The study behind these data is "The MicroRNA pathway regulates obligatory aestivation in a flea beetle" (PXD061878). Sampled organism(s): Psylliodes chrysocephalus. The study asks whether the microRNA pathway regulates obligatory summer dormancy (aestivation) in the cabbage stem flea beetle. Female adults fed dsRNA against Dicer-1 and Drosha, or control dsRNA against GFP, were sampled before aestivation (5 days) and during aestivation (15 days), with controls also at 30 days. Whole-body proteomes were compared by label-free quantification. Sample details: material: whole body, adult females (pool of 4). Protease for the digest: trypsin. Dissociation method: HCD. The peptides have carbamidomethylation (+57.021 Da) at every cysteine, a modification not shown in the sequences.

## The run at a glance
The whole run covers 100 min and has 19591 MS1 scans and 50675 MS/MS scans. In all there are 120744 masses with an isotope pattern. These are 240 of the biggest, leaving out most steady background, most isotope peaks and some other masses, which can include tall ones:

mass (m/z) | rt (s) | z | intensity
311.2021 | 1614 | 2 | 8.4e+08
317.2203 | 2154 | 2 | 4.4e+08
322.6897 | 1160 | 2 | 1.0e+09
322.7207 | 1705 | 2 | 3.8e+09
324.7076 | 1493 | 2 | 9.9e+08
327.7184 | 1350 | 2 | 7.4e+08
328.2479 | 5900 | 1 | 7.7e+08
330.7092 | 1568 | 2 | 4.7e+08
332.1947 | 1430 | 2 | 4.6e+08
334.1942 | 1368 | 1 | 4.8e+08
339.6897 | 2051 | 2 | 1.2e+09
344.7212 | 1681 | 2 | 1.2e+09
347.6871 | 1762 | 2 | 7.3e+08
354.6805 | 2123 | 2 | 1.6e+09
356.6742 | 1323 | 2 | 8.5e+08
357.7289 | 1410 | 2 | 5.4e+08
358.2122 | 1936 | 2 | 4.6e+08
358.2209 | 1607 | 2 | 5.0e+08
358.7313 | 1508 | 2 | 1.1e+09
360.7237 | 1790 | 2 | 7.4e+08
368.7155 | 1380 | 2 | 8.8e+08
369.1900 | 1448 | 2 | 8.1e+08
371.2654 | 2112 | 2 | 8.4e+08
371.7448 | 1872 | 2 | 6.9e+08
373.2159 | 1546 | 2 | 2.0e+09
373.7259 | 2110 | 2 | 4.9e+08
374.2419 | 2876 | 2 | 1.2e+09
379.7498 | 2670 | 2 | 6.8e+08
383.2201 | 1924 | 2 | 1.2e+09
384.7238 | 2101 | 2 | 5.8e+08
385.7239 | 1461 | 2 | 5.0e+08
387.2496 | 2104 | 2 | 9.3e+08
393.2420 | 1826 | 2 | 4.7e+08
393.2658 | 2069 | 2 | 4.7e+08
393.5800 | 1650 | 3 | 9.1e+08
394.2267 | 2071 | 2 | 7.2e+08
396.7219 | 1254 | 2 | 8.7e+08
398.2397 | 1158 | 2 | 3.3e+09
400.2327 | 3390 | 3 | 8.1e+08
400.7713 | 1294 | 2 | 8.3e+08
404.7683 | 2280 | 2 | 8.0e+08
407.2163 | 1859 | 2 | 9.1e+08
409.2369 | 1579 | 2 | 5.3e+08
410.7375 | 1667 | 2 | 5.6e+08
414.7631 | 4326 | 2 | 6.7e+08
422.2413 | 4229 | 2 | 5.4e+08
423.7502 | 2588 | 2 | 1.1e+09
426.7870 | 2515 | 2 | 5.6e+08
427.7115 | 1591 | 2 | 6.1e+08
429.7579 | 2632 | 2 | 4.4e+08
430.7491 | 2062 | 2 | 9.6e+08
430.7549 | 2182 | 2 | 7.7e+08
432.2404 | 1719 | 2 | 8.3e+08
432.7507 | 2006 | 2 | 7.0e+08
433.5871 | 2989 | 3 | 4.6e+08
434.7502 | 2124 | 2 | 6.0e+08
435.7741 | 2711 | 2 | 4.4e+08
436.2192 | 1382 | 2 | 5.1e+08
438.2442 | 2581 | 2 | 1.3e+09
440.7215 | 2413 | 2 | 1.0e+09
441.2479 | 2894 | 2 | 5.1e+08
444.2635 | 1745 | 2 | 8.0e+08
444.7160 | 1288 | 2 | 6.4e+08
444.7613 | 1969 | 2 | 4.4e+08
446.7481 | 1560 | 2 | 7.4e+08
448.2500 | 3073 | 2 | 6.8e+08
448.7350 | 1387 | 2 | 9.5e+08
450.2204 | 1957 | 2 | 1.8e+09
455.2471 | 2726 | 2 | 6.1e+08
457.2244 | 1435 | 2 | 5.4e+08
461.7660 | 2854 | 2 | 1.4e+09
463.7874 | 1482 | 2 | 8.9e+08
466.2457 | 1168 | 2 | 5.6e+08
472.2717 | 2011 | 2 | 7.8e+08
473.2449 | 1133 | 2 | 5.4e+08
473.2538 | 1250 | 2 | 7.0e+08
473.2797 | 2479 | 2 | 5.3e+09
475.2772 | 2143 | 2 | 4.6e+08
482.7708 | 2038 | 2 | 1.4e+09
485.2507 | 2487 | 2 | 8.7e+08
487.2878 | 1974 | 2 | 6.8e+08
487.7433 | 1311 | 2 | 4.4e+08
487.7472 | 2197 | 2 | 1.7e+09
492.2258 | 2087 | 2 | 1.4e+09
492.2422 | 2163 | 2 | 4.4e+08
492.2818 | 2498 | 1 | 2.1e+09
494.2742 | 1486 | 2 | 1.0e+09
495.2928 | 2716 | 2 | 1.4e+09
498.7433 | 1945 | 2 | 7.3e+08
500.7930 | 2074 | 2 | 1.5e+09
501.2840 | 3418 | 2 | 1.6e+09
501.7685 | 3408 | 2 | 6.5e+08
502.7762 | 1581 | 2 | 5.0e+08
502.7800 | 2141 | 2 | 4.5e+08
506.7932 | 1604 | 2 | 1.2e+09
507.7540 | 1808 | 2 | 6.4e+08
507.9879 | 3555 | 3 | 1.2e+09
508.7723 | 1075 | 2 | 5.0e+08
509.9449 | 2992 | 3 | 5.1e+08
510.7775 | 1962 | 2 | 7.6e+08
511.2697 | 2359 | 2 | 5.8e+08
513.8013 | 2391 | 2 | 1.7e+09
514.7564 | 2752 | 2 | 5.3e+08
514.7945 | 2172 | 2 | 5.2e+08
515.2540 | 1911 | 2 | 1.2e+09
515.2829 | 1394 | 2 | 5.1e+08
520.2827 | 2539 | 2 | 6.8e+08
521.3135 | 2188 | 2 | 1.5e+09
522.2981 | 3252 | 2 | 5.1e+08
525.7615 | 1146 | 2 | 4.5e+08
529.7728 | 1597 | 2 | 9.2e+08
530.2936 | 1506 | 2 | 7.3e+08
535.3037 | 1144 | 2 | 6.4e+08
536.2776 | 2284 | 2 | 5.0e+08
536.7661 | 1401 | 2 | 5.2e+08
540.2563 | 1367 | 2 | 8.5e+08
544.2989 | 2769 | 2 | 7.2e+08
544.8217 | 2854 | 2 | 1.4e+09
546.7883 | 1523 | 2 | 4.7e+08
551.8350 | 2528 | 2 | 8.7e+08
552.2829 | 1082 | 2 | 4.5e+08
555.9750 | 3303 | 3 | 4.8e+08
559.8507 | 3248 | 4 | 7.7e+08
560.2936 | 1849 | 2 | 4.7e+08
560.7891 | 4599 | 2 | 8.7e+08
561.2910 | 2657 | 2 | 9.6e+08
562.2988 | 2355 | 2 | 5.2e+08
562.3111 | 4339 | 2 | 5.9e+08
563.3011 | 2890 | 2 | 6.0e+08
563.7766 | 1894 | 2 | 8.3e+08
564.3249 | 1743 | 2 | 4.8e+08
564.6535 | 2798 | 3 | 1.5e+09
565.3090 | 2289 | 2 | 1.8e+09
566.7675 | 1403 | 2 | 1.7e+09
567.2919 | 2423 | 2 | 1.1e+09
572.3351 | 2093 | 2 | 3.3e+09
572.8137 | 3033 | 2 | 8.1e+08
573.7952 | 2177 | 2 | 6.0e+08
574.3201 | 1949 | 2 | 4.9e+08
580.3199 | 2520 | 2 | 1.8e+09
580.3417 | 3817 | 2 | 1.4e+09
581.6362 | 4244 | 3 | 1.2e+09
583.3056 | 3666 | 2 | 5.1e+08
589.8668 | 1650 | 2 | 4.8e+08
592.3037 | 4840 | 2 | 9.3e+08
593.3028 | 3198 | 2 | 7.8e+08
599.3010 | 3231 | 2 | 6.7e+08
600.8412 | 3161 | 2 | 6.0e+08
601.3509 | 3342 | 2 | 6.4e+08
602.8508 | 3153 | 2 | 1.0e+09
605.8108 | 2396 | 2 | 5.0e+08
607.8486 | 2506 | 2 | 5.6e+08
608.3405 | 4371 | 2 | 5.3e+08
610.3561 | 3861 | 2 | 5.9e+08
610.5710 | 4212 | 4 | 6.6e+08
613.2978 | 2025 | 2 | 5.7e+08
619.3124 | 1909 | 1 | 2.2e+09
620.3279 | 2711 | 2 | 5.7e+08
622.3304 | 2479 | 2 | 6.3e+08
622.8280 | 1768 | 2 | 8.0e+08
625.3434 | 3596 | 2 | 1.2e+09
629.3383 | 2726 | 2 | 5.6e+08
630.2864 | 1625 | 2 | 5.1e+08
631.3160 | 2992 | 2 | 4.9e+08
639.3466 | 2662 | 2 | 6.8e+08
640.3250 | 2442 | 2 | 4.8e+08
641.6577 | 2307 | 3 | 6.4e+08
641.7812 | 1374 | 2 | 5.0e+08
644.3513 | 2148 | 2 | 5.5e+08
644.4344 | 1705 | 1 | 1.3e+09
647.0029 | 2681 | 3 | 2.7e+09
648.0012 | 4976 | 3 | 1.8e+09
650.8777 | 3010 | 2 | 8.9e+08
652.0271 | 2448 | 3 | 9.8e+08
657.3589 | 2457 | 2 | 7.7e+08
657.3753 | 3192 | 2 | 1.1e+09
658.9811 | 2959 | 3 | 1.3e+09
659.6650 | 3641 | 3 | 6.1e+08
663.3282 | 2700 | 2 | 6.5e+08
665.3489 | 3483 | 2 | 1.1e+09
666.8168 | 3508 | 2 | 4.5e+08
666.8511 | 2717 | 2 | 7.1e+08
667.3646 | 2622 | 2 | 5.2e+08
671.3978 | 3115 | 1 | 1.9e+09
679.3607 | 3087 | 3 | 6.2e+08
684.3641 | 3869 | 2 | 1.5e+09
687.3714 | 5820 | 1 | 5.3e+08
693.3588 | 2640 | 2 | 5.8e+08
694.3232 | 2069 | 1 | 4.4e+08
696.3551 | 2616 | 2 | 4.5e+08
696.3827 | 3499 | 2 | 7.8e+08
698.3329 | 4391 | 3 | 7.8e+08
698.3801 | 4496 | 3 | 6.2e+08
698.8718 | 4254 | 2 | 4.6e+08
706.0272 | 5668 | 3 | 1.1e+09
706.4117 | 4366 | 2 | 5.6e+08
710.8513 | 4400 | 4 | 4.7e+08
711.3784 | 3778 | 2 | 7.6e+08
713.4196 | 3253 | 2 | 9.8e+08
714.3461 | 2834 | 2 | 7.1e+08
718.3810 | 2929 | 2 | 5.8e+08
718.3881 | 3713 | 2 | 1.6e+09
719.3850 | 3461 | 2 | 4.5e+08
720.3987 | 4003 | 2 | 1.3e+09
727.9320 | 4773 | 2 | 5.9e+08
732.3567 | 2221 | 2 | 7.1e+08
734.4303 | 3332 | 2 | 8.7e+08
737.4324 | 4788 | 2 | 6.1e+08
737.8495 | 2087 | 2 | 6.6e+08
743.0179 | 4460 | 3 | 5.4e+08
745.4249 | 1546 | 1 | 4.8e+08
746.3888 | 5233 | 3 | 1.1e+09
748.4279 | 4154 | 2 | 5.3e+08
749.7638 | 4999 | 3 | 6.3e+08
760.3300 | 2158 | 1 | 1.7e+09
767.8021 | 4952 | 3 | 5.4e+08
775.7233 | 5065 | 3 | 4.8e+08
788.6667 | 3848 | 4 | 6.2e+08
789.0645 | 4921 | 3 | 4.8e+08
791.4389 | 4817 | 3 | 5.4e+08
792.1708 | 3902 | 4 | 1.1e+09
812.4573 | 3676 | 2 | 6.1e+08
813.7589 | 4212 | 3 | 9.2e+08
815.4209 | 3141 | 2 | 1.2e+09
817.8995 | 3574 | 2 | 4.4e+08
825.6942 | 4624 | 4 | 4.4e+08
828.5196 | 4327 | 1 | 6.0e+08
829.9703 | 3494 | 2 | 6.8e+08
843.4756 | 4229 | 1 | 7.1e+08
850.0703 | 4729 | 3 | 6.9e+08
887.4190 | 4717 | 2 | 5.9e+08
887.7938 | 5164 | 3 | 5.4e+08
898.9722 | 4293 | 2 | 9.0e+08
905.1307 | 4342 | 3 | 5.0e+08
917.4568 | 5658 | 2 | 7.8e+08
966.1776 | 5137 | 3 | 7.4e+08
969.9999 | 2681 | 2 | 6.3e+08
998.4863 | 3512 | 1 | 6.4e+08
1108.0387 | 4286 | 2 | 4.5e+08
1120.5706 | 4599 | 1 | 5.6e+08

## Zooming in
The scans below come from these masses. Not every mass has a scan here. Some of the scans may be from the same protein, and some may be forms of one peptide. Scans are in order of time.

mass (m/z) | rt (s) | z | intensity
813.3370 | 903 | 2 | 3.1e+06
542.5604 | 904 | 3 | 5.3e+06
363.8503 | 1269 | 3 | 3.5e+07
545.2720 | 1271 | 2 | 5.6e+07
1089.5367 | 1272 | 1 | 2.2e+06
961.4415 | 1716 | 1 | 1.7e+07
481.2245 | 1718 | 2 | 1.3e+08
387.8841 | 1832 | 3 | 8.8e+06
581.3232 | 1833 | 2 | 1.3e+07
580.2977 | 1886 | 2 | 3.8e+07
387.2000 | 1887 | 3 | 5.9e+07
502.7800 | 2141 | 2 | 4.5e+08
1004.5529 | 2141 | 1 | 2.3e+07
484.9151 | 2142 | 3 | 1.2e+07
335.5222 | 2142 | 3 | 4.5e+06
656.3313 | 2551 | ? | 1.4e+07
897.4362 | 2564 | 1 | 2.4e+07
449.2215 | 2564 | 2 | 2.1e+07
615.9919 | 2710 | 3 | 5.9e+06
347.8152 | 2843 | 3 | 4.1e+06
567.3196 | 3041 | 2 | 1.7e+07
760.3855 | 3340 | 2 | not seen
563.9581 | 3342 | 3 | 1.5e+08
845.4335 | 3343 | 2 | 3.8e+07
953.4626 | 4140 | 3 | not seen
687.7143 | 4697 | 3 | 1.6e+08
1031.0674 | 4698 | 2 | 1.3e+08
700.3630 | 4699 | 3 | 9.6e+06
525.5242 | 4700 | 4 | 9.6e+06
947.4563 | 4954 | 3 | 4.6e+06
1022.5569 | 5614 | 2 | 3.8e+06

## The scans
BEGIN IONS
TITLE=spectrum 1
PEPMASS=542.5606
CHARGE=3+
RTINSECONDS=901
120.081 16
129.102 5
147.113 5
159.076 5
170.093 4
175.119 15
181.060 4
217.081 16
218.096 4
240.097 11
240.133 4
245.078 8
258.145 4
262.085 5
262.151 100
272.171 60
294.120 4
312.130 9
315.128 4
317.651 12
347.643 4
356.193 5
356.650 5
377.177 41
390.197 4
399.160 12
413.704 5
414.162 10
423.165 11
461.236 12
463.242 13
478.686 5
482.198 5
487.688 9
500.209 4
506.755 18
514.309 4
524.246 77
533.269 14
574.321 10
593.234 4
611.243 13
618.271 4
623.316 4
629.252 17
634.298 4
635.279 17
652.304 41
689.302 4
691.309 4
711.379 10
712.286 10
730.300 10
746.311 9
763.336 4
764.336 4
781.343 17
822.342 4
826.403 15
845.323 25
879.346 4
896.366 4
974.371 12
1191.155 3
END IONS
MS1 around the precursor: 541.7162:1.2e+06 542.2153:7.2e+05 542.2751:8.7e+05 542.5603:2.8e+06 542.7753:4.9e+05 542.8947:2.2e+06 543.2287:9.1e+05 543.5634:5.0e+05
Rank 1: SSHSTETDEQFDSR
ID confidence: very strong, 99%
Source protein: Cytochrome c oxidase subunit 5A, mitochondrial (PSYICH_LOCUS12015, A0A9P0GJI6)
Explained peaks:
* 120.081 = imm F
* 175.119 = y1+
* 217.081 = int TD
* 245.078 = int DE
* 262.151 = y2+
* 294.120 = b3-H2O+
* 312.130 = b3+
* 315.128 = b6++
* 317.651 = y5-H2O++
* 356.650 = b7-H2O++
* 377.177 = y3+
* 399.160 = b4+
* 414.162 = b8-H2O++
* 423.165 = b8++
* 478.686 = b9-H2O++
* 482.198 = b5-H2O+
* 487.688 = b9++
* 500.209 = b5+
* 524.246 = y4+
* 611.243 = b6-H2O+
* 629.252 = b6+
* 634.298 = y5-H2O+
* 635.279 = y5-NH3+
* 652.304 = y5+
* 712.286 = b7-H2O+
* 730.300 = b7+
* 763.336 = y6-H2O+
* 781.343 = y6+
* 845.323 = b8+
* 879.346 = y7-NH3+
* 896.366 = y7+
* 974.371 = b9+

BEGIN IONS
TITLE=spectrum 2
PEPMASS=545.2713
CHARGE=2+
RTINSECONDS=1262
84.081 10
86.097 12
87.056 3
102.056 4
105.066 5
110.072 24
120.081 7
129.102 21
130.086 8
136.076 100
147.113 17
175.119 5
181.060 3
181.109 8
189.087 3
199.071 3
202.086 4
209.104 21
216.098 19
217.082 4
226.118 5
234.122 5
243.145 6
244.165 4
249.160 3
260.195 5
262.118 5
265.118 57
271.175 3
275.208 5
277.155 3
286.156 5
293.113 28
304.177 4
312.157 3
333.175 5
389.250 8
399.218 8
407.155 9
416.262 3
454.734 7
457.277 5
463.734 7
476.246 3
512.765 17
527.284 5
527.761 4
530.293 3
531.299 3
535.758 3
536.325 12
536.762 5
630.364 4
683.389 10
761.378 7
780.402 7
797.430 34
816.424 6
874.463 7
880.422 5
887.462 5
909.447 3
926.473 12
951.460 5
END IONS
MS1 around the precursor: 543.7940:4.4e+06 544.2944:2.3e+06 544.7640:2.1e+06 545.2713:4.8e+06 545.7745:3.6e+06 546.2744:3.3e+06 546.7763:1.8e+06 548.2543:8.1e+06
Rank 1: YENFFNKK
ID confidence: very strong, 99%
Source protein: Cytochrome c oxidase subunit 5A, mitochondrial (PSYICH_LOCUS12015, A0A9P0GJI6)
Explained peaks:
* 84.081 = imm K-NH3
* 87.056 = imm N
* 102.056 = imm E
* 120.081 = imm F
* 129.102 = y1-H2O+
* 130.086 = y1-NH3+
* 136.076 = imm Y
* 147.113 = y1+
* 234.122 = int NF-CO
* 243.145 = int NK
* 262.118 = int NF
* 265.118 = a2+
* 275.208 = y2+
* 293.113 = b2+
* 389.250 = y3+
* 399.218 = y6++
* 407.155 = b3+
* 454.734 = y7-H2O++
* 536.325 = y4+
* 536.762 = parent-NH3++
* 683.389 = y5+
* 780.402 = y6-NH3+
* 797.430 = y6+
* 909.447 = y7-NH3+
* 926.473 = y7+

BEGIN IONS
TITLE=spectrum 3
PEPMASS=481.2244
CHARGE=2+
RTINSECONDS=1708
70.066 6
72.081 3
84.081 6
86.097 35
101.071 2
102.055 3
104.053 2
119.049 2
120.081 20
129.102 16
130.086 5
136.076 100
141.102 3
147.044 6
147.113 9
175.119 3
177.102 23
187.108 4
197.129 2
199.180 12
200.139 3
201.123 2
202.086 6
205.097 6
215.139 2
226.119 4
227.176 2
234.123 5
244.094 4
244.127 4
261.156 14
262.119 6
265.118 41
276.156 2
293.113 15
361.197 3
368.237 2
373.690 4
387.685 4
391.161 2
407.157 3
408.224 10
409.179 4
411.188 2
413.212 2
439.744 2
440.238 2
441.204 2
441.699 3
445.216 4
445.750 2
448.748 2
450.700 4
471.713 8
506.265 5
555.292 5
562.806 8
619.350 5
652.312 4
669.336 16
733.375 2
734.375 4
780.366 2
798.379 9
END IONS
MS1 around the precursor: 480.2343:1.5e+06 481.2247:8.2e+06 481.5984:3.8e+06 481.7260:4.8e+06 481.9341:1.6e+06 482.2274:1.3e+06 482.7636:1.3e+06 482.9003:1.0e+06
Against scan 2, the neutral mass is about 128.09 Da lighter. Shared peaks include that scan's b2+, b3+ and y1+. Moved by the same mass: that scan's y3+ to 261.156 (y2+ here), y4+ to 408.224 (y3+ here), y5+ to 555.292 (y4+ here), y6+ to 669.336 (y5+ here), y7+ to 798.379 (y6+ here).
Rank 1: YENFFNK
ID confidence: very strong, 99%
Source protein: Cytochrome c oxidase subunit 5A, mitochondrial (PSYICH_LOCUS12015, A0A9P0GJI6)
Explained peaks:
* 84.081 = imm K-NH3
* 102.055 = imm E
* 120.081 = imm F
* 129.102 = y1-H2O+
* 130.086 = y1-NH3+
* 136.076 = imm Y
* 147.113 = y1+
* 234.123 = int NF-CO
* 244.094 = int EN
* 244.127 = y2-NH3+
* 261.156 = y2+
* 262.119 = int NF
* 265.118 = a2+
* 293.113 = b2+
* 391.161 = int ENF
* 407.157 = b3+
* 408.224 = y3+
* 555.292 = y4+
* 652.312 = y5-NH3+
* 669.336 = y5+
* 780.366 = y6-H2O+
* 798.379 = y6+

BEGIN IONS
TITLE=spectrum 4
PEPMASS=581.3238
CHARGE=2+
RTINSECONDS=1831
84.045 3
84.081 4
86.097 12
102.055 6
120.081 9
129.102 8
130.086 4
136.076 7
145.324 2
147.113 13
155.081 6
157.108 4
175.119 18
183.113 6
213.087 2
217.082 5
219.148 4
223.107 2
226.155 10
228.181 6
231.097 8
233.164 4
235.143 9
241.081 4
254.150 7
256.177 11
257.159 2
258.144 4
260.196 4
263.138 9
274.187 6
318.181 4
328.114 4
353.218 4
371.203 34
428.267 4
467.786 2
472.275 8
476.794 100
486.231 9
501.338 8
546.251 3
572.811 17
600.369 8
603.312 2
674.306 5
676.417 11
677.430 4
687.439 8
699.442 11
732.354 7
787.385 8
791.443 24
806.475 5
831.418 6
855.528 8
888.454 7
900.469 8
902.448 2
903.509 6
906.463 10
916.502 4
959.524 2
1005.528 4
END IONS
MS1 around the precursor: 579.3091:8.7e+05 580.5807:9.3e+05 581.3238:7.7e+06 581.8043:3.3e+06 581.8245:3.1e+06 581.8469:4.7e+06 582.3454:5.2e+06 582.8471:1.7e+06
Rank 1: RVN[+0.9840]DFALAVR
ID confidence: very strong, 99%
Source protein: Cytochrome c oxidase subunit 5A, mitochondrial (PSYICH_LOCUS12015, A0A9P0GJI6)
Explained peaks:
* 86.097 = imm L/I
* 120.081 = imm F
* 157.108 = y1-H2O+
* 175.119 = y1+
* 228.181 = a2+
* 256.177 = b2+
* 257.159 = y2-NH3+
* 274.187 = y2+
* 371.203 = b3+
* 486.231 = b4+
* 572.811 = parent-NH3++
* 676.417 = y6+
* 791.443 = y7+
* 888.454 = b8+
* 906.463 = y8+
* 1005.528 = y9+

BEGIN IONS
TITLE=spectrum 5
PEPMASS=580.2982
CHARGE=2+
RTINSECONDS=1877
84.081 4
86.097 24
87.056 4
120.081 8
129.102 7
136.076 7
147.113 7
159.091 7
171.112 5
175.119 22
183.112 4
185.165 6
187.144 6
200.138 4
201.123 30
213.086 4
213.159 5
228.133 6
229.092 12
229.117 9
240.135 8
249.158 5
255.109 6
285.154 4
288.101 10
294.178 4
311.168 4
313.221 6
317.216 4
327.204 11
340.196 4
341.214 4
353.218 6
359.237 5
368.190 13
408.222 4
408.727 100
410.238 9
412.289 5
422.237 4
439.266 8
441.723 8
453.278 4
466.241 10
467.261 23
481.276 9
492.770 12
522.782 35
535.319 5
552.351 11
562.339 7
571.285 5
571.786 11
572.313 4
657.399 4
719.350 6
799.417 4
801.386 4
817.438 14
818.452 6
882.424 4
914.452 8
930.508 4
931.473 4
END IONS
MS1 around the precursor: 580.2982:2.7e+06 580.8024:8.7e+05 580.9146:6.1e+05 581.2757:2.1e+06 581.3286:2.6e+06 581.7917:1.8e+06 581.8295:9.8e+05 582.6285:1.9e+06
Rank 1: DIDGWEIRR
ID confidence: strong, 90%
Source protein: Cytochrome c oxidase subunit 5A, mitochondrial (PSYICH_LOCUS12015, A0A9P0GJI6)
Explained peaks:
* 86.097 = imm L/I
* 159.091 = imm W
* 175.119 = y1+
* 201.123 = a2+
* 229.117 = b2+
* 408.727 = y6++
* 466.241 = y7++
* 522.782 = y8++
* 571.285 = parent-H2O++
* 571.786 = parent-NH3++
* 799.417 = y6-NH3+
* 914.452 = y7-NH3+
* 931.473 = y7+

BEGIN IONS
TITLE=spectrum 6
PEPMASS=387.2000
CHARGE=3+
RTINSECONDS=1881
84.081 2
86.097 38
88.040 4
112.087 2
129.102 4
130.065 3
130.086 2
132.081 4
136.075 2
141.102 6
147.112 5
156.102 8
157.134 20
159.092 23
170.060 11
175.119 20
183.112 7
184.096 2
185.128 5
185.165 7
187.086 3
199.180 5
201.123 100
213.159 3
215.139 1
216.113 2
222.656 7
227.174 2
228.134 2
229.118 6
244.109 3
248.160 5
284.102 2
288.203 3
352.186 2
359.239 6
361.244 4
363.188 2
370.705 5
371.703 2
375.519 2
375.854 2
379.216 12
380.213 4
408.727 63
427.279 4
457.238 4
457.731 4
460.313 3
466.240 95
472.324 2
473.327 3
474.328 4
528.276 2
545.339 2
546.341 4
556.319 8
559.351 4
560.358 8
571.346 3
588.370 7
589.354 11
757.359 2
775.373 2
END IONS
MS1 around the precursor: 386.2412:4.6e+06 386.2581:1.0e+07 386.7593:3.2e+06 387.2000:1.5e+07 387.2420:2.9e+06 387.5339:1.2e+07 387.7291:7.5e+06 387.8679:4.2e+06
The same neutral mass as scan 5, in a different charge state and at about the same time. Recurring here: scan 5's b2+, y1+, y6++ and y7++.
Rank 1: DIDGWEIRR
ID confidence: very strong, 99%
Source protein: Cytochrome c oxidase subunit 5A, mitochondrial (PSYICH_LOCUS12015, A0A9P0GJI6)
Explained peaks:
* 86.097 = imm L/I
* 88.040 = a1+
* 112.087 = imm R-NH3
* 159.092 = imm W
* 175.119 = y1+
* 201.123 = a2+
* 216.113 = int GW-CO
* 222.656 = y3++
* 229.118 = b2+
* 244.109 = int GW
* 371.703 = y5-NH3++
* 380.213 = y5++
* 408.727 = y6++
* 427.279 = y3-NH3+
* 457.238 = y7-H2O++
* 457.731 = y7-NH3++
* 466.240 = y7++
* 556.319 = y4-NH3+

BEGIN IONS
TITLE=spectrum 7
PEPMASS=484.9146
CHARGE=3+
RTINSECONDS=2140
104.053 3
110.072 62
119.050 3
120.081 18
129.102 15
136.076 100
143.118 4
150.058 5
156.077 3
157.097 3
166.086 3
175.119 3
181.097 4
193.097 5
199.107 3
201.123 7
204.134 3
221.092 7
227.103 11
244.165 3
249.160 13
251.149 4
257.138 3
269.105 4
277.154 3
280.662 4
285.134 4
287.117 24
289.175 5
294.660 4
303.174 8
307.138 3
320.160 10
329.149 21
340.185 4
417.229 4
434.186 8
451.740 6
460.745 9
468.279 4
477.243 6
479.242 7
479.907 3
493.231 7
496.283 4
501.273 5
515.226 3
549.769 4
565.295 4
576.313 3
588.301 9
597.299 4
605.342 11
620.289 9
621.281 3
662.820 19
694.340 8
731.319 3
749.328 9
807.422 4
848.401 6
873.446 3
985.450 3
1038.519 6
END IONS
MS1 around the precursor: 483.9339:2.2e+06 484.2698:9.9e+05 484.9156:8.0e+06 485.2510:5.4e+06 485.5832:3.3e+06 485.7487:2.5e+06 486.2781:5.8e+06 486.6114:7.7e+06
Rank 1: KPELHVESVFHM
ID confidence: very strong, 99%
Source protein: Cytochrome c oxidase subunit 5A, mitochondrial (PSYICH_LOCUS12015, A0A9P0GJI6)
Explained peaks:
* 104.053 = imm M
* 110.072 = imm H
* 120.081 = imm F
* 150.058 = y1+
* 199.107 = int PE-CO
* 227.103 = int PE
* 251.149 = int LH
* 257.138 = int FH-CO
* 269.105 = y2-H2O+
* 285.134 = int FH
* 287.117 = y2+
* 294.660 = b5-NH3++
* 303.174 = b5++
* 340.185 = int PEL
* 417.229 = b7++
* 434.186 = y3+
* 451.740 = b8-H2O++
* 460.745 = b8++
* 468.279 = b4+
* 477.243 = int PELH
* 479.242 = parent-NH3+++
* 493.231 = y8++
* 501.273 = b9-H2O++
* 549.769 = y9++
* 576.313 = int PELHV
* 605.342 = b5+
* 620.289 = y5+
* 662.820 = y11++
* 731.319 = y6-H2O+
* 749.328 = y6+
* 848.401 = y7+
* 985.450 = y8+

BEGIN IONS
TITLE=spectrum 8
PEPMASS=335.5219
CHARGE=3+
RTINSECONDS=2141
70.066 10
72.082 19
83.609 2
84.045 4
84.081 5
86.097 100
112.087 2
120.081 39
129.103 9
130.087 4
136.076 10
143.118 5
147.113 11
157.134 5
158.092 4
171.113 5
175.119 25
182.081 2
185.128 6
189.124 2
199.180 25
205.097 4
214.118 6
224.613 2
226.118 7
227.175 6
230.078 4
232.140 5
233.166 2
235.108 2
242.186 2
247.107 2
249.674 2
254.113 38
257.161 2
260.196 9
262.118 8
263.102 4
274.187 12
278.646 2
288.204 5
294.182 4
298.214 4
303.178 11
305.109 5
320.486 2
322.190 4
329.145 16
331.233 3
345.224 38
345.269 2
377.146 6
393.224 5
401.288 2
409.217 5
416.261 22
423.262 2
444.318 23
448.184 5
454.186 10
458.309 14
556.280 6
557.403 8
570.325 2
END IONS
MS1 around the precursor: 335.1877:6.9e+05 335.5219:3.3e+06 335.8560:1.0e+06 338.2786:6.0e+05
Against scan 4, the neutral mass is about 157.09 Da lighter. Shared peaks include that scan's y1+ and y2+. Moved by the same mass: that scan's b3+ to 214.118 (b2+ here), b4+ to 329.145 (b3+ here).
Rank 1: VNDFALAVR
ID confidence: very strong, 98%
Source protein: Cytochrome c oxidase subunit 5A, mitochondrial (PSYICH_LOCUS12015, A0A9P0GJI6)
Explained peaks:
* 72.082 = imm V
* 86.097 = imm L/I
* 112.087 = imm R-NH3
* 120.081 = imm F
* 143.118 = int AV-CO
* 157.134 = int AL-CO
* 158.092 = y1-NH3+
* 171.113 = int AV
* 175.119 = y1+
* 185.128 = int AL
* 214.118 = b2+
* 230.078 = int ND
* 235.108 = int DF-CO
* 257.161 = y2-NH3+
* 263.102 = int DF
* 274.187 = y2+
* 329.145 = b3+
* 345.224 = y3+
* 377.146 = int NDF
* 448.184 = int NDFA
* 458.309 = y4+

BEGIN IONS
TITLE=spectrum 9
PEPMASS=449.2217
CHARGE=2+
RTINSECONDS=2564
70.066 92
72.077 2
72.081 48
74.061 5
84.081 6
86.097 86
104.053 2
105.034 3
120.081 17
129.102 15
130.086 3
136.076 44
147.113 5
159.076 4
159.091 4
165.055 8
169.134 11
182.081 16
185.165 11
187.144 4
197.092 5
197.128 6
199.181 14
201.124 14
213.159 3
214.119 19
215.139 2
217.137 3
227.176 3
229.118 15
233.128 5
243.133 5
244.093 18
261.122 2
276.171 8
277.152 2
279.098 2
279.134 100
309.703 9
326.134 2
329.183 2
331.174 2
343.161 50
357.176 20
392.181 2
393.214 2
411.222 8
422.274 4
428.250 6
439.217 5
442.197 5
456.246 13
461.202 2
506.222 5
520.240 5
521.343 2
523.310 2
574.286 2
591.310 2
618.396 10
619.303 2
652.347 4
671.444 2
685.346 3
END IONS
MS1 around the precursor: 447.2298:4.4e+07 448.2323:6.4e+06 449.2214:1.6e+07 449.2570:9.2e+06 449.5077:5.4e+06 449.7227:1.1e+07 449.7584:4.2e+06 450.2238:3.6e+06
Rank 1: VNEIYPY
ID confidence: strong, 95%
Source protein: Cytochrome c oxidase subunit 5A, mitochondrial (PSYICH_LOCUS12015, A0A9P0GJI6)
Explained peaks:
* 70.066 = imm P
* 72.081 = imm V
* 86.097 = imm L/I
* 136.076 = imm Y
* 182.081 = y1+
* 197.092 = b2-NH3+
* 214.119 = b2+
* 215.139 = int EI-CO
* 243.133 = int EI
* 244.093 = int NE
* 261.122 = y2-H2O+
* 277.152 = int IY
* 279.134 = y2+
* 326.134 = b3-NH3+
* 343.161 = b3+
* 357.176 = int NEI
* 428.250 = a4+
* 439.217 = b4-NH3+
* 442.197 = y3+
* 456.246 = b4+
* 520.240 = int NEIY
* 591.310 = a5+
* 619.303 = b5+

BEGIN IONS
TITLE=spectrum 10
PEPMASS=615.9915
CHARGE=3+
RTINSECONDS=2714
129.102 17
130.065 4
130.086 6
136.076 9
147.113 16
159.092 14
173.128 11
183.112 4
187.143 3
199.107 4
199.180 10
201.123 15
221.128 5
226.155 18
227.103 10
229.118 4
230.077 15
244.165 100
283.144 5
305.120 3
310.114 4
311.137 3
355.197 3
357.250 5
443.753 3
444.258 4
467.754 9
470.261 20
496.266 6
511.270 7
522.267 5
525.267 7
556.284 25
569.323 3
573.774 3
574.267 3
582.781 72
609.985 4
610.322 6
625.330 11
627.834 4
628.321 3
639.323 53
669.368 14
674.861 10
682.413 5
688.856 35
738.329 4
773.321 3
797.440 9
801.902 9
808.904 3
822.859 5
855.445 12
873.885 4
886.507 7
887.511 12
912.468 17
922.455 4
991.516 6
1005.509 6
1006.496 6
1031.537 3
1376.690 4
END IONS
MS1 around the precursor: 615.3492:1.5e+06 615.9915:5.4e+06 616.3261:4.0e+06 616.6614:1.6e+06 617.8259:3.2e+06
Rank 1: RGINDLWGHDLVPEPK
ID confidence: very strong, 99%
Source protein: Cytochrome c oxidase subunit 5A, mitochondrial (PSYICH_LOCUS12015, A0A9P0GJI6)
Explained peaks:
* 129.102 = y1-H2O+
* 130.086 = y1-NH3+
* 147.113 = y1+
* 159.092 = imm W
* 199.107 = int PE-CO
* 201.123 = int DL-CO
* 226.155 = y2-H2O+
* 227.103 = int PE
* 229.118 = int DL
* 230.077 = int ND
* 244.165 = y2+
* 310.114 = int GHD
* 355.197 = y3-H2O+
* 467.754 = y8++
* 470.261 = y4+
* 496.266 = y9++
* 525.267 = b9++
* 556.284 = b5+
* 569.323 = y5+
* 573.774 = b10-H2O++
* 574.267 = b10-NH3++
* 582.781 = b10++
* 609.985 = parent-H2O+++
* 610.322 = parent-NH3+++
* 639.323 = b11++
* 669.368 = b6+
* 682.413 = y6+
* 688.856 = b12++
* 797.440 = y7+
* 801.902 = b14++
* 855.445 = b7+
* 912.468 = b8+
* 991.516 = y9+

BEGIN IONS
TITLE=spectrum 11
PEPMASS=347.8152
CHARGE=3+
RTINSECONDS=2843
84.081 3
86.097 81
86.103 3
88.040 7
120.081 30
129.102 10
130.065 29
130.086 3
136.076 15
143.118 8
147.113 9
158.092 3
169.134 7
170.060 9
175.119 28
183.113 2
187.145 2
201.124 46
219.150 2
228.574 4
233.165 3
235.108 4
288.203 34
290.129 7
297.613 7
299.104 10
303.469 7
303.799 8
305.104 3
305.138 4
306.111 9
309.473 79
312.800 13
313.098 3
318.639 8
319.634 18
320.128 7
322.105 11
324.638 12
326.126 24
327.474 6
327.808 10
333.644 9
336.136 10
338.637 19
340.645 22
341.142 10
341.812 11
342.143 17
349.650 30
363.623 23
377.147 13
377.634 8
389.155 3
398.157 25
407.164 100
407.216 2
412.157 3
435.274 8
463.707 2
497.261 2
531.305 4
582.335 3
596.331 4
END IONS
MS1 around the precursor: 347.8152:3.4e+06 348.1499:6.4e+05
Against scan 6, the neutral mass is about 118.15 Da lighter. The peaks in common include scan 6's y1+. Moved by the same mass, divided by the ion's charge: scan 6's y6++ to 349.650 (y5++ here), y7++ to 407.164 (y6++ here).
Rank 1: DIDGWEIR with a calcium ion in place of two protons (+37.947 Da); the site is not settled
ID confidence: strong, 90%
Source protein: Cytochrome c oxidase subunit 5A, mitochondrial (PSYICH_LOCUS12015, A0A9P0GJI6)
Explained peaks:
* 86.097 = imm L/I
* 88.040 = a1+
* 158.092 = y1-NH3+
* 175.119 = y1+
* 201.124 = a2+
* 288.203 = y2+
* 309.473 = y7+++
* 340.645 = y5-H2O++
* 341.812 = parent-H2O+++
* 342.143 = parent-NH3+++
* 349.650 = y5++
* 398.157 = y6-H2O++
* 407.164 = y6++
* 463.707 = y7++

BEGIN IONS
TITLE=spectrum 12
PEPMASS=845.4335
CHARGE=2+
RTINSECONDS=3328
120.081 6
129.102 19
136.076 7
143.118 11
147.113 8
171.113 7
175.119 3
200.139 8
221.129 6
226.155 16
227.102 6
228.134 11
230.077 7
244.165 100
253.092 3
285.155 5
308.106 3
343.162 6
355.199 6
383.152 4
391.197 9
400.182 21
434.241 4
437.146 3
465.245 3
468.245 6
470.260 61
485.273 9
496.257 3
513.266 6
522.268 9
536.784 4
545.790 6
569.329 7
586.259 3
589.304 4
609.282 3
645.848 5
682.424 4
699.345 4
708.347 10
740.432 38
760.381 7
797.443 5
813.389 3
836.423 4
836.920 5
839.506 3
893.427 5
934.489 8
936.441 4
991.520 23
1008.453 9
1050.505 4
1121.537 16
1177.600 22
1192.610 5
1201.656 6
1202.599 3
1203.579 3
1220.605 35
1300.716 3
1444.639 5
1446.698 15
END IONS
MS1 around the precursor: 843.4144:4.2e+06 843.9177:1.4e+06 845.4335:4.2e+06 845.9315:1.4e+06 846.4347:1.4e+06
Relative to scan 10, this peptide measures about 156.10 Da lighter. The peaks in common include that scan's y1+, y2+, y4+, y5+, y7+ and y9+. Moved by the same mass: that scan's b5+ to 400.182 (b4+ here), b6+ to 513.266 (b5+ here), b7+ to 699.345 (b6+ here).
Rank 1: GINDLWGHDLVPEPK
ID confidence: very strong, 99%
Source protein: Cytochrome c oxidase subunit 5A, mitochondrial (PSYICH_LOCUS12015, A0A9P0GJI6)
Explained peaks:
* 129.102 = y1-H2O+
* 143.118 = a2+
* 147.113 = y1+
* 171.113 = b2+
* 200.139 = int IN-CO
* 226.155 = y2-H2O+
* 227.102 = int PE
* 228.134 = int IN
* 230.077 = int ND
* 244.165 = y2+
* 253.092 = int HD
* 285.155 = b3+
* 343.162 = int IND
* 355.199 = y3-H2O+
* 383.152 = b4-NH3+
* 400.182 = b4+
* 465.245 = int HDLV
* 470.260 = y4+
* 485.273 = a5+
* 513.266 = b5+
* 569.329 = y5+
* 589.304 = y10++
* 645.848 = y11++
* 699.345 = b6+
* 760.381 = y13++
* 797.443 = y7+
* 836.423 = parent-H2O++
* 836.920 = parent-NH3++
* 893.427 = b8+
* 991.520 = y9+
* 1008.453 = b9+
* 1121.537 = b10+
* 1177.600 = y10+
* 1192.610 = a11+
* 1202.599 = b11-H2O+
* 1203.579 = b11-NH3+
* 1220.605 = b11+
* 1446.698 = b13+

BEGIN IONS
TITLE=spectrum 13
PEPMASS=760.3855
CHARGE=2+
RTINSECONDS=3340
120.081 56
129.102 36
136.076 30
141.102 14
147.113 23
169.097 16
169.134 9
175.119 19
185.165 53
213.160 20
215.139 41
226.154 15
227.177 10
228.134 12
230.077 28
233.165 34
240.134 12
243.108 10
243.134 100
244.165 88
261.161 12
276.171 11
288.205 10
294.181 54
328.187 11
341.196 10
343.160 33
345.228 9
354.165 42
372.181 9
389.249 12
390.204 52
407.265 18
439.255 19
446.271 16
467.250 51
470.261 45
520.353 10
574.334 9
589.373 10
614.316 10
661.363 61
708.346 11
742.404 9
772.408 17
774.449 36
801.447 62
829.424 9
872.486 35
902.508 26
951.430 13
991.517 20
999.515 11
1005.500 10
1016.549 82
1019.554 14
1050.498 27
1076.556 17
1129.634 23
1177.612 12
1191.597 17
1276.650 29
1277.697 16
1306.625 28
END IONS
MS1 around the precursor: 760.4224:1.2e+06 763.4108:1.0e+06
Relative to scan 12, this peptide measures about 170.10 Da lighter. Shared peaks include scan 12's y1+, y2+, y4+ and y9+. Moved by the same mass: that scan's b10+ to 951.430 (b8+ here), b11+ to 1050.498 (b9+ here).
Rank 1: NDLWGHDLVPEPK
ID confidence: strong, 90%
Source protein: Cytochrome c oxidase subunit 5A, mitochondrial (PSYICH_LOCUS12015, A0A9P0GJI6)
Explained peaks:
* 129.102 = y1-H2O+
* 147.113 = y1+
* 226.154 = y2-H2O+
* 230.077 = b2+
* 244.165 = y2+
* 343.160 = b3+
* 470.261 = y4+
* 951.430 = b8+
* 991.517 = y9+
* 1050.498 = b9+

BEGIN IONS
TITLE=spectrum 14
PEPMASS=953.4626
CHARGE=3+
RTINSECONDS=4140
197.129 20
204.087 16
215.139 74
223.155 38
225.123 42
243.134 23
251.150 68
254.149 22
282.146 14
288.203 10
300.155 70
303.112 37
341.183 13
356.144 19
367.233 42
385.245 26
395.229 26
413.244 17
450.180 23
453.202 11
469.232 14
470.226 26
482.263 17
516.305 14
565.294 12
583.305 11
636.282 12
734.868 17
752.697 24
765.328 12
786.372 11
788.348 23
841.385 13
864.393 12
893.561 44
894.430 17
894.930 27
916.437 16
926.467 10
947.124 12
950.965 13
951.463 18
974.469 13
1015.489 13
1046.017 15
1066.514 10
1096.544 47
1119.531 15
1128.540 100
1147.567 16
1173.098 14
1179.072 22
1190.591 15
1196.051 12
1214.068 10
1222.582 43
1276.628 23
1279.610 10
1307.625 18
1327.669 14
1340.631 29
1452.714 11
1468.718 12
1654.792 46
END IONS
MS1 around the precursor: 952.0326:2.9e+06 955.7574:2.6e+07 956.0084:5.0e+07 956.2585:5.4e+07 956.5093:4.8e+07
Rank 1: ELGLSTPEELGFDKPELHVESVFHM[+15.9949] at M+2
ID confidence: strong, 95%
Source protein: Cytochrome c oxidase subunit 5A, mitochondrial (PSYICH_LOCUS12015, A0A9P0GJI6)
Explained peaks:
* 215.139 = a2+
* 223.155 = int LH-CO
* 225.123 = b2-H2O+
* 243.134 = b2+
* 251.150 = int LH
* 282.146 = b3-H2O+
* 300.155 = b3+
* 303.112 = y2+
* 341.183 = int DKP
* 356.144 = int PEE
* 385.245 = a4+
* 395.229 = b4-H2O+
* 413.244 = b4+
* 450.180 = y3+
* 469.232 = int PEEL
* 470.226 = int DKPE
* 482.263 = b5-H2O+
* 583.305 = b6-H2O+
* 636.282 = y5+
* 734.868 = y12++
* 765.328 = y6+
* 864.393 = y7+
* 894.430 = y15++
* 894.930 = y15++ M+1
* 947.124 = parent-NH3+++
* 950.965 = y16++
* 951.463 = y16++ M+1
* 1015.489 = y17++
* 1096.544 = y19-CH4SO++
* 1119.531 = y19-H2O++
* 1128.540 = y19++
* 1179.072 = y20++
* 1214.068 = y21-NH3++
* 1222.582 = y21++
* 1276.628 = y11-CH4SO+
* 1307.625 = y23++
* 1340.631 = y11+
* 1468.718 = y12+

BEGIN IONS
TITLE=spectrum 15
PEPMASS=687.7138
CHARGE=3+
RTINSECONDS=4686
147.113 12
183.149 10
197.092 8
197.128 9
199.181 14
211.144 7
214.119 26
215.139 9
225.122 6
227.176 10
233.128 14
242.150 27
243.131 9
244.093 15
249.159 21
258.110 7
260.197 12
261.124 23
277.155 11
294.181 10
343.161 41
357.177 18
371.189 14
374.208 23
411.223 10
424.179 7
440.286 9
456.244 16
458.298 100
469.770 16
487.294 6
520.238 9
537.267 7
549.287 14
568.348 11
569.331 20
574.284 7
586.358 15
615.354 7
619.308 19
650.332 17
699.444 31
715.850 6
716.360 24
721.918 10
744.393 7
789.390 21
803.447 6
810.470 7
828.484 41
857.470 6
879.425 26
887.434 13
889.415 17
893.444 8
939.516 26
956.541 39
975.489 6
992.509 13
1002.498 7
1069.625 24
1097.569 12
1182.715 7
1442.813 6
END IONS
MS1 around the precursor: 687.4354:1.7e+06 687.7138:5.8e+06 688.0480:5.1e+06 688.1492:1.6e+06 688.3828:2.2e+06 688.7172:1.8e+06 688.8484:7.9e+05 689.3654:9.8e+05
Relative to scan 9, this peptide measures about 1163.69 Da heavier. Recurring here: scan 9's b2+, b3+, b4+ and b5+. Shifted by that mass: that scan's y2+ to 1442.813 (y12+ here).
Rank 1: VNEIYPYLLQELQPTLK
ID confidence: very strong, 99%
Source protein: Cytochrome c oxidase subunit 5A, mitochondrial (PSYICH_LOCUS12015, A0A9P0GJI6)
Explained peaks:
* 147.113 = y1+
* 197.092 = b2-NH3+
* 197.128 = int TL-H2O
* 199.181 = int LL-CO
* 214.119 = b2+
* 215.139 = int TL
* 227.176 = int LL
* 233.128 = int YP-CO
* 242.150 = int LQ
* 244.093 = int NE
* 249.159 = int IY-CO
* 258.110 = int QE
* 260.197 = y2+
* 261.124 = int YP
* 277.155 = int IY
* 343.161 = b3+
* 357.177 = int NEI
* 374.208 = int IYP
* 440.286 = y4-H2O+
* 456.244 = b4+
* 458.298 = y4+
* 469.770 = y8-H2O++
* 487.294 = int PYLL
* 520.238 = int NEIY
* 537.267 = int IYPY
* 568.348 = y5-H2O+
* 569.331 = y5-NH3+
* 586.358 = y5+
* 615.354 = int PYLLQ
* 619.308 = b5+
* 699.444 = y6+
* 716.360 = b6+
* 721.918 = y12++
* 744.393 = int PYLLQE
* 803.447 = y13++
* 810.470 = y7-H2O+
* 828.484 = y7+
* 879.425 = b7+
* 939.516 = y8-NH3+
* 956.541 = y8+
* 975.489 = b8-NH3+
* 992.509 = b8+
* 1069.625 = y9+
* 1182.715 = y10+
* 1442.813 = y12+

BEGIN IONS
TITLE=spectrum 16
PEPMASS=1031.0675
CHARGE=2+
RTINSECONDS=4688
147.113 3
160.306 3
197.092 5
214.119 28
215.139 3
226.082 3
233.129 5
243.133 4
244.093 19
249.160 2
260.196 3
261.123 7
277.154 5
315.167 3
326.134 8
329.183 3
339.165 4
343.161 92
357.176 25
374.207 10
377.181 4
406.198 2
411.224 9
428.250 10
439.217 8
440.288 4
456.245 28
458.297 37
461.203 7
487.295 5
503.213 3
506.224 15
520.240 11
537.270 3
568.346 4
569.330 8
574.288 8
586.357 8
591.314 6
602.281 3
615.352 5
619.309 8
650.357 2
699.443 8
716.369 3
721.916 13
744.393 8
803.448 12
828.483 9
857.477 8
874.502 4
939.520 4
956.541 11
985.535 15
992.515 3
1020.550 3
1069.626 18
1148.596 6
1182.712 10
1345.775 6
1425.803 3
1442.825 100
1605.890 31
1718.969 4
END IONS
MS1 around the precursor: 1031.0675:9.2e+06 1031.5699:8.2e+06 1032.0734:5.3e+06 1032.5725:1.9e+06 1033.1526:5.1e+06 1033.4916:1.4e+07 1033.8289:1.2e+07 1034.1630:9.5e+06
Same neutral mass as scan 15, in a different charge state and at about the same time. Shared peaks include that scan's y6+, y7+, y8+, y9+, y10+, y12+, y12++ and y13++.
Rank 1: VNEIYPYLLQELQPTLK
ID confidence: very strong, 99%
Source protein: Cytochrome c oxidase subunit 5A, mitochondrial (PSYICH_LOCUS12015, A0A9P0GJI6)
Explained peaks:
* 147.113 = y1+
* 197.092 = b2-NH3+
* 214.119 = b2+
* 215.139 = int TL
* 226.082 = int NE-H2O
* 233.129 = int YP-CO
* 243.133 = int EI
* 244.093 = int NE
* 249.160 = int IY-CO
* 260.196 = y2+
* 261.123 = int YP
* 277.154 = int IY
* 315.167 = a3+
* 326.134 = b3-NH3+
* 339.165 = int NEI-H2O
* 343.161 = b3+
* 357.176 = int NEI
* 374.207 = int IYP
* 406.198 = int EIY
* 428.250 = a4+
* 439.217 = b4-NH3+
* 440.288 = y4-H2O+
* 456.245 = b4+
* 458.297 = y4+
* 487.295 = int PYLL
* 520.240 = int NEIY
* 537.270 = int IYPY
* 568.346 = y5-H2O+
* 569.330 = y5-NH3+
* 586.357 = y5+
* 591.314 = a5+
* 602.281 = b5-NH3+
* 615.352 = int PYLLQ
* 619.309 = b5+
* 699.443 = y6+
* 716.369 = b6+
* 721.916 = y12++
* 744.393 = int PYLLQE
* 803.448 = y13++
* 828.483 = y7+
* 939.520 = y8-NH3+
* 956.541 = y8+
* 992.515 = b8+
* 1069.626 = y9+
* 1182.712 = y10+
* 1345.775 = y11+
* 1425.803 = y12-NH3+
* 1442.825 = y12+
* 1605.890 = y13+
* 1718.969 = y14+

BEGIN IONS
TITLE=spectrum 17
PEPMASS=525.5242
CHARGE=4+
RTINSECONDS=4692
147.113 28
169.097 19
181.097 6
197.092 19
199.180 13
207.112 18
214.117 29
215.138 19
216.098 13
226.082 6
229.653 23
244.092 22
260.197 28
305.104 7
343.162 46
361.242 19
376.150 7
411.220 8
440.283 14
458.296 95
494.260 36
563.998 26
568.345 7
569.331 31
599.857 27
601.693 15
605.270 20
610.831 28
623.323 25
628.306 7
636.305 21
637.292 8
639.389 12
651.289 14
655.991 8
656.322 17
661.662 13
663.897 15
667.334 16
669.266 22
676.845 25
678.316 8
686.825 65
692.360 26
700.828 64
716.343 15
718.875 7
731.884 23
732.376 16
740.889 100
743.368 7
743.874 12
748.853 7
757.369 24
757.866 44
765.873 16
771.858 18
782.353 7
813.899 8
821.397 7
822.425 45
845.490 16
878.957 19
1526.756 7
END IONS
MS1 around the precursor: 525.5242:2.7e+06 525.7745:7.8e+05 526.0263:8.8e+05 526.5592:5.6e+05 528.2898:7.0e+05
Compared with scan 16, this peptide measures about 37.95 Da heavier. Recurring here: that scan's b2+, b3+, y1+, y2+ and y4+. Moved by the same mass, divided by the ion's charge: that scan's y12++ to 740.889, y13++ to 822.425.
Rank 1: VNEIYPYLLQELQPTLK plus a calcium ion in place of two protons (+37.947 Da), site not determined
ID confidence: strong, 90%
Source protein: Cytochrome c oxidase subunit 5A, mitochondrial (PSYICH_LOCUS12015, A0A9P0GJI6)
Explained peaks:
* 147.113 = y1+
* 197.092 = b2-NH3+
* 214.117 = b2+
* 215.138 = int TL
* 216.098 = int NE-CO
* 226.082 = int NE-H2O
* 229.653 = y4++
* 244.092 = int NE
* 260.197 = y2+
* 343.162 = b3+
* 361.242 = y3+
* 440.283 = y4-H2O+
* 458.296 = y4+
* 568.345 = y5-H2O+
* 569.331 = y5-NH3+
* 610.831 = y10++
* 692.360 = y11++
* 731.884 = y12-H2O++
* 732.376 = y12-NH3++
* 740.889 = y12++
* 813.899 = y13-NH3++
* 822.425 = y13++
* 878.957 = y14++

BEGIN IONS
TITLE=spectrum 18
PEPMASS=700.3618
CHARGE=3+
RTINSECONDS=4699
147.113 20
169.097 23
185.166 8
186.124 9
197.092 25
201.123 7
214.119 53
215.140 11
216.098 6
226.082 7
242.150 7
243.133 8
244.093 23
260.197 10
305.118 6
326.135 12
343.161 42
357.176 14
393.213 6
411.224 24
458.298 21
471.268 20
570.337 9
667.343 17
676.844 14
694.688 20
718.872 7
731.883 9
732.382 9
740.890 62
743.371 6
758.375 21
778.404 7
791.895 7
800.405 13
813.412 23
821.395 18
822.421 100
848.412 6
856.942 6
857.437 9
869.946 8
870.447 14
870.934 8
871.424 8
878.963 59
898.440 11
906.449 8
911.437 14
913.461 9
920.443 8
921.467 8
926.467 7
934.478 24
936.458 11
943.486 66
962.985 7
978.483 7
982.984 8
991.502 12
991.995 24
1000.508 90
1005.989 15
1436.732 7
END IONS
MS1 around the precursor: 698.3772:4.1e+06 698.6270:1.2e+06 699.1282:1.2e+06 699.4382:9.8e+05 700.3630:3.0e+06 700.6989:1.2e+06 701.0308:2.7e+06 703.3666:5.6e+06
Same neutral mass as scan 17, at another charge and at about the same time. Recurring here: that scan's b2+, b3+, y1+, y2+, y4+, y12++, y13++ and y14++.
Rank 1: VNEIYPYLLQELQPTLK plus a calcium ion in place of two protons (+37.947 Da), site not determined
ID confidence: strong, 90%
Source protein: Cytochrome c oxidase subunit 5A, mitochondrial (PSYICH_LOCUS12015, A0A9P0GJI6)
Explained peaks:
* 147.113 = y1+
* 186.124 = a2+
* 197.092 = b2-NH3+
* 214.119 = b2+
* 215.140 = int TL
* 216.098 = int NE-CO
* 226.082 = int NE-H2O
* 242.150 = int LQ
* 243.133 = int EI
* 244.093 = int NE
* 260.197 = y2+
* 326.135 = b3-NH3+
* 343.161 = b3+
* 357.176 = int NEI
* 458.298 = y4+
* 667.343 = y16+++
* 694.688 = parent-NH3+++
* 731.883 = y12-H2O++
* 732.382 = y12-NH3++
* 740.890 = y12++
* 813.412 = y13-H2O++
* 822.421 = y13++
* 848.412 = y7-H2O+
* 870.447 = y14-NH3++
* 878.963 = y14++
* 934.478 = y15-H2O++
* 943.486 = y15++
* 991.502 = y16-H2O++
* 991.995 = y16-NH3++
* 1000.508 = y16++

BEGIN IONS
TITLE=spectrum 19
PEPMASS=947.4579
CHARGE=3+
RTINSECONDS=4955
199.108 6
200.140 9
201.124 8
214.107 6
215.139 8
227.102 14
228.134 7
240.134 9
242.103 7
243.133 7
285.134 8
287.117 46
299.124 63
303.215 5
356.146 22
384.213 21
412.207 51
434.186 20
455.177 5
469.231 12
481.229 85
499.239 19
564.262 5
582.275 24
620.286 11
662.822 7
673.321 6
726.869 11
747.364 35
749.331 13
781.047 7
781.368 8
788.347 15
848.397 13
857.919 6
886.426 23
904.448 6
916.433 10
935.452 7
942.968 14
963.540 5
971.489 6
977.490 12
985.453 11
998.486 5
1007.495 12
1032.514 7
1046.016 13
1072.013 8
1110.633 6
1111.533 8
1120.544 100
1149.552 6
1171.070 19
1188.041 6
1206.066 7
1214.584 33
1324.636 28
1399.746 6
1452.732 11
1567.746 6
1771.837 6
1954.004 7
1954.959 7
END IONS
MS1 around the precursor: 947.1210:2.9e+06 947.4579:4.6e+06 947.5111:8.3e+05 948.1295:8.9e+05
Against scan 7, this peptide measures about 1387.63 Da heavier. Shared peaks include that scan's y2+, y3+, y5+, y6+, y7+, y8+ and y11++.
Rank 1: ELGLSTPEELGFDKPELHVESVFHM
ID confidence: strong, 90%
Source protein: Cytochrome c oxidase subunit 5A, mitochondrial (PSYICH_LOCUS12015, A0A9P0GJI6)
Explained peaks:
* 199.108 = int TP
* 201.124 = int LS
* 215.139 = a2+
* 227.102 = int PE
* 243.133 = b2+
* 285.134 = int FH
* 287.117 = y2+
* 356.146 = int PEE
* 434.186 = y3+
* 469.231 = int PEEL
* 620.286 = y5+
* 662.822 = y11++
* 673.321 = int PEELGF
* 726.869 = y12++
* 749.331 = y6+
* 848.397 = y7+
* 857.919 = y14++
* 886.426 = y15++
* 904.448 = y24+++
* 942.968 = y16++
* 985.453 = y8+
* 998.486 = y17-H2O++
* 1007.495 = y17++
* 1072.013 = y18++
* 1111.533 = y19-H2O++
* 1120.544 = y19++
* 1171.070 = y20++
* 1206.066 = y21-NH3++
* 1214.584 = y21++
* 1324.636 = y11+
* 1452.732 = y12+
* 1567.746 = y13+
* 1771.837 = y15+

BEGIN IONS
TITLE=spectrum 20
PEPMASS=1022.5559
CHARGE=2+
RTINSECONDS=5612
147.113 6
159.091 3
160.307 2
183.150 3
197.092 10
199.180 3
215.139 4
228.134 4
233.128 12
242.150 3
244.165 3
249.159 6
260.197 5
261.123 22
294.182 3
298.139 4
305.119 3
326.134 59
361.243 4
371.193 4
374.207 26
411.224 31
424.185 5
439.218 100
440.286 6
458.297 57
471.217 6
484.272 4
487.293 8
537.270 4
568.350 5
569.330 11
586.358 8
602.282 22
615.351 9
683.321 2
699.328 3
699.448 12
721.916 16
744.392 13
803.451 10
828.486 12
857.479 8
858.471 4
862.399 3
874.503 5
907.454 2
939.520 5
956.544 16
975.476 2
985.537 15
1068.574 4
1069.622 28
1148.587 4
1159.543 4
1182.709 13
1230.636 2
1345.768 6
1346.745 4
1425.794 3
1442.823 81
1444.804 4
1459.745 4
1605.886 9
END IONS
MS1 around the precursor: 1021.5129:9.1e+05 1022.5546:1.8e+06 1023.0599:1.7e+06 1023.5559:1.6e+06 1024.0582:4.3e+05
Compared with scan 15, this peptide measures about 17.02 Da lighter. The peaks in common include scan 15's y6+, y7+, y8+, y9+, y10+, y12+, y12++ and y13++. Shifted by that mass: that scan's b2+ to 197.092, b3+ to 326.134, b4+ to 439.218, b5+ to 602.282, b6+ to 699.328.
Rank 1: VN[-17.0265]EIYPYLLQELQPTLK
ID confidence: moderate, 75%
Close rivals: something else, very weak, 25%
Source protein: Cytochrome c oxidase subunit 5A, mitochondrial (PSYICH_LOCUS12015, A0A9P0GJI6), if the peptide is right
Explained peaks:
* 147.113 = y1+
* 197.092 = b2+
* 215.139 = int TL
* 233.128 = int YP-CO
* 242.150 = int LQ
* 260.197 = y2+
* 261.123 = int YP
* 298.139 = a3+
* 326.134 = b3+
* 361.243 = y3+
* 371.193 = int LQE
* 374.207 = int IYP
* 411.224 = a4+
* 424.185 = int YPY
* 439.218 = b4+
* 440.286 = y4-H2O+
* 458.297 = y4+
* 484.272 = int LLQE
* 487.293 = int PYLL
* 537.270 = int IYPY
* 568.350 = y5-H2O+
* 569.330 = y5-NH3+
* 586.358 = y5+
* 602.282 = b5+
* 615.351 = int PYLLQ
* 699.328 = b6+
* 699.448 = y6+
* 721.916 = y12++
* 744.392 = int PYLLQE
* 803.451 = y13++
* 828.486 = y7+
* 862.399 = b7+
* 939.520 = y8-NH3+
* 956.544 = y8+
* 975.476 = b8+
* 1069.622 = y9+
* 1182.709 = y10+
* 1345.768 = y11+
* 1425.794 = y12-NH3+
* 1442.823 = y12+
* 1605.886 = y13+

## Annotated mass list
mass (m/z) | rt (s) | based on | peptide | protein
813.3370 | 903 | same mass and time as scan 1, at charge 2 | SSHSTETDEQFDSR | Cytochrome c oxidase subunit 5A, mitochondrial (A0A9P0GJI6)
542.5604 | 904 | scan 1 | SSHSTETDEQFDSR | Cytochrome c oxidase subunit 5A, mitochondrial (A0A9P0GJI6)
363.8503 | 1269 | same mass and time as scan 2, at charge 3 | YENFFNKK | Cytochrome c oxidase subunit 5A, mitochondrial (A0A9P0GJI6)
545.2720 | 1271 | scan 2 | YENFFNKK | Cytochrome c oxidase subunit 5A, mitochondrial (A0A9P0GJI6)
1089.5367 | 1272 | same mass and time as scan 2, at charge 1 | YENFFNKK | Cytochrome c oxidase subunit 5A, mitochondrial (A0A9P0GJI6)
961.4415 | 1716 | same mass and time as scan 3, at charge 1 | YENFFNK | Cytochrome c oxidase subunit 5A, mitochondrial (A0A9P0GJI6)
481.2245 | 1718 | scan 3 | YENFFNK | Cytochrome c oxidase subunit 5A, mitochondrial (A0A9P0GJI6)
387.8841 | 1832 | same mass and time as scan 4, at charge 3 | RVN[+0.9840]DFALAVR | Cytochrome c oxidase subunit 5A, mitochondrial (A0A9P0GJI6)
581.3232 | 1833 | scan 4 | RVN[+0.9840]DFALAVR | Cytochrome c oxidase subunit 5A, mitochondrial (A0A9P0GJI6)
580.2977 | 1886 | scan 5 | DIDGWEIRR | Cytochrome c oxidase subunit 5A, mitochondrial (A0A9P0GJI6)
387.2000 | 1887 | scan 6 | DIDGWEIRR | Cytochrome c oxidase subunit 5A, mitochondrial (A0A9P0GJI6)
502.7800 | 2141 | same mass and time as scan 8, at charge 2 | VNDFALAVR | Cytochrome c oxidase subunit 5A, mitochondrial (A0A9P0GJI6)
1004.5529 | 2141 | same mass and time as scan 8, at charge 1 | VNDFALAVR | Cytochrome c oxidase subunit 5A, mitochondrial (A0A9P0GJI6)
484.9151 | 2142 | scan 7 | KPELHVESVFHM | Cytochrome c oxidase subunit 5A, mitochondrial (A0A9P0GJI6)
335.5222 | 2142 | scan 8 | VNDFALAVR | Cytochrome c oxidase subunit 5A, mitochondrial (A0A9P0GJI6)
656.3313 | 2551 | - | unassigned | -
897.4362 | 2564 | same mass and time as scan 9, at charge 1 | VNEIYPY | Cytochrome c oxidase subunit 5A, mitochondrial (A0A9P0GJI6)
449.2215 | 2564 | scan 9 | VNEIYPY | Cytochrome c oxidase subunit 5A, mitochondrial (A0A9P0GJI6)
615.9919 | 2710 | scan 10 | RGINDLWGHDLVPEPK | Cytochrome c oxidase subunit 5A, mitochondrial (A0A9P0GJI6)
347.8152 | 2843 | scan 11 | DIDGWEIR with a calcium ion in place of two protons (+37.947 Da) (unlocalised) | Cytochrome c oxidase subunit 5A, mitochondrial (A0A9P0GJI6)
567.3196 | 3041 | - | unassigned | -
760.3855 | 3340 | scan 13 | NDLWGHDLVPEPK | Cytochrome c oxidase subunit 5A, mitochondrial (A0A9P0GJI6)
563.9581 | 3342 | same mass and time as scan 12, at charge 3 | GINDLWGHDLVPEPK | Cytochrome c oxidase subunit 5A, mitochondrial (A0A9P0GJI6)
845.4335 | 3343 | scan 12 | GINDLWGHDLVPEPK | Cytochrome c oxidase subunit 5A, mitochondrial (A0A9P0GJI6)
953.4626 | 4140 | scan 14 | ELGLSTPEELGFDKPELHVESVFHM[+15.9949] at M+2 | Cytochrome c oxidase subunit 5A, mitochondrial (A0A9P0GJI6)
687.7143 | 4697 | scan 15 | VNEIYPYLLQELQPTLK | Cytochrome c oxidase subunit 5A, mitochondrial (A0A9P0GJI6)
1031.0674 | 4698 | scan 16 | VNEIYPYLLQELQPTLK | Cytochrome c oxidase subunit 5A, mitochondrial (A0A9P0GJI6)
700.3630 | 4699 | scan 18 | VNEIYPYLLQELQPTLK, carrying a calcium ion in place of two protons (+37.947 Da) at an undetermined site | Cytochrome c oxidase subunit 5A, mitochondrial (A0A9P0GJI6)
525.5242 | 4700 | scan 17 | VNEIYPYLLQELQPTLK plus a calcium ion in place of two protons (+37.947 Da), site not determined | Cytochrome c oxidase subunit 5A, mitochondrial (A0A9P0GJI6)
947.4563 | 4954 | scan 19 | ELGLSTPEELGFDKPELHVESVFHM | Cytochrome c oxidase subunit 5A, mitochondrial (A0A9P0GJI6)
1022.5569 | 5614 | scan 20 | VN[-17.0265]EIYPYLLQELQPTLK (uncertain) | Cytochrome c oxidase subunit 5A, mitochondrial (A0A9P0GJI6), if the peptide is right

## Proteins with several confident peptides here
- Scans 1, 2, 3, 4, 5, 6, 7, 8, 9, 10, 11, 12, 13, 14, 15, 16, 17, 18 and 19: 14 peptides of Cytochrome c oxidase subunit 5A, mitochondrial (PSYICH_LOCUS12015, A0A9P0GJI6). These scans cover residues 32-77, 88-97 and 110-151 of its 151 residues. Scan 20 may belong here too.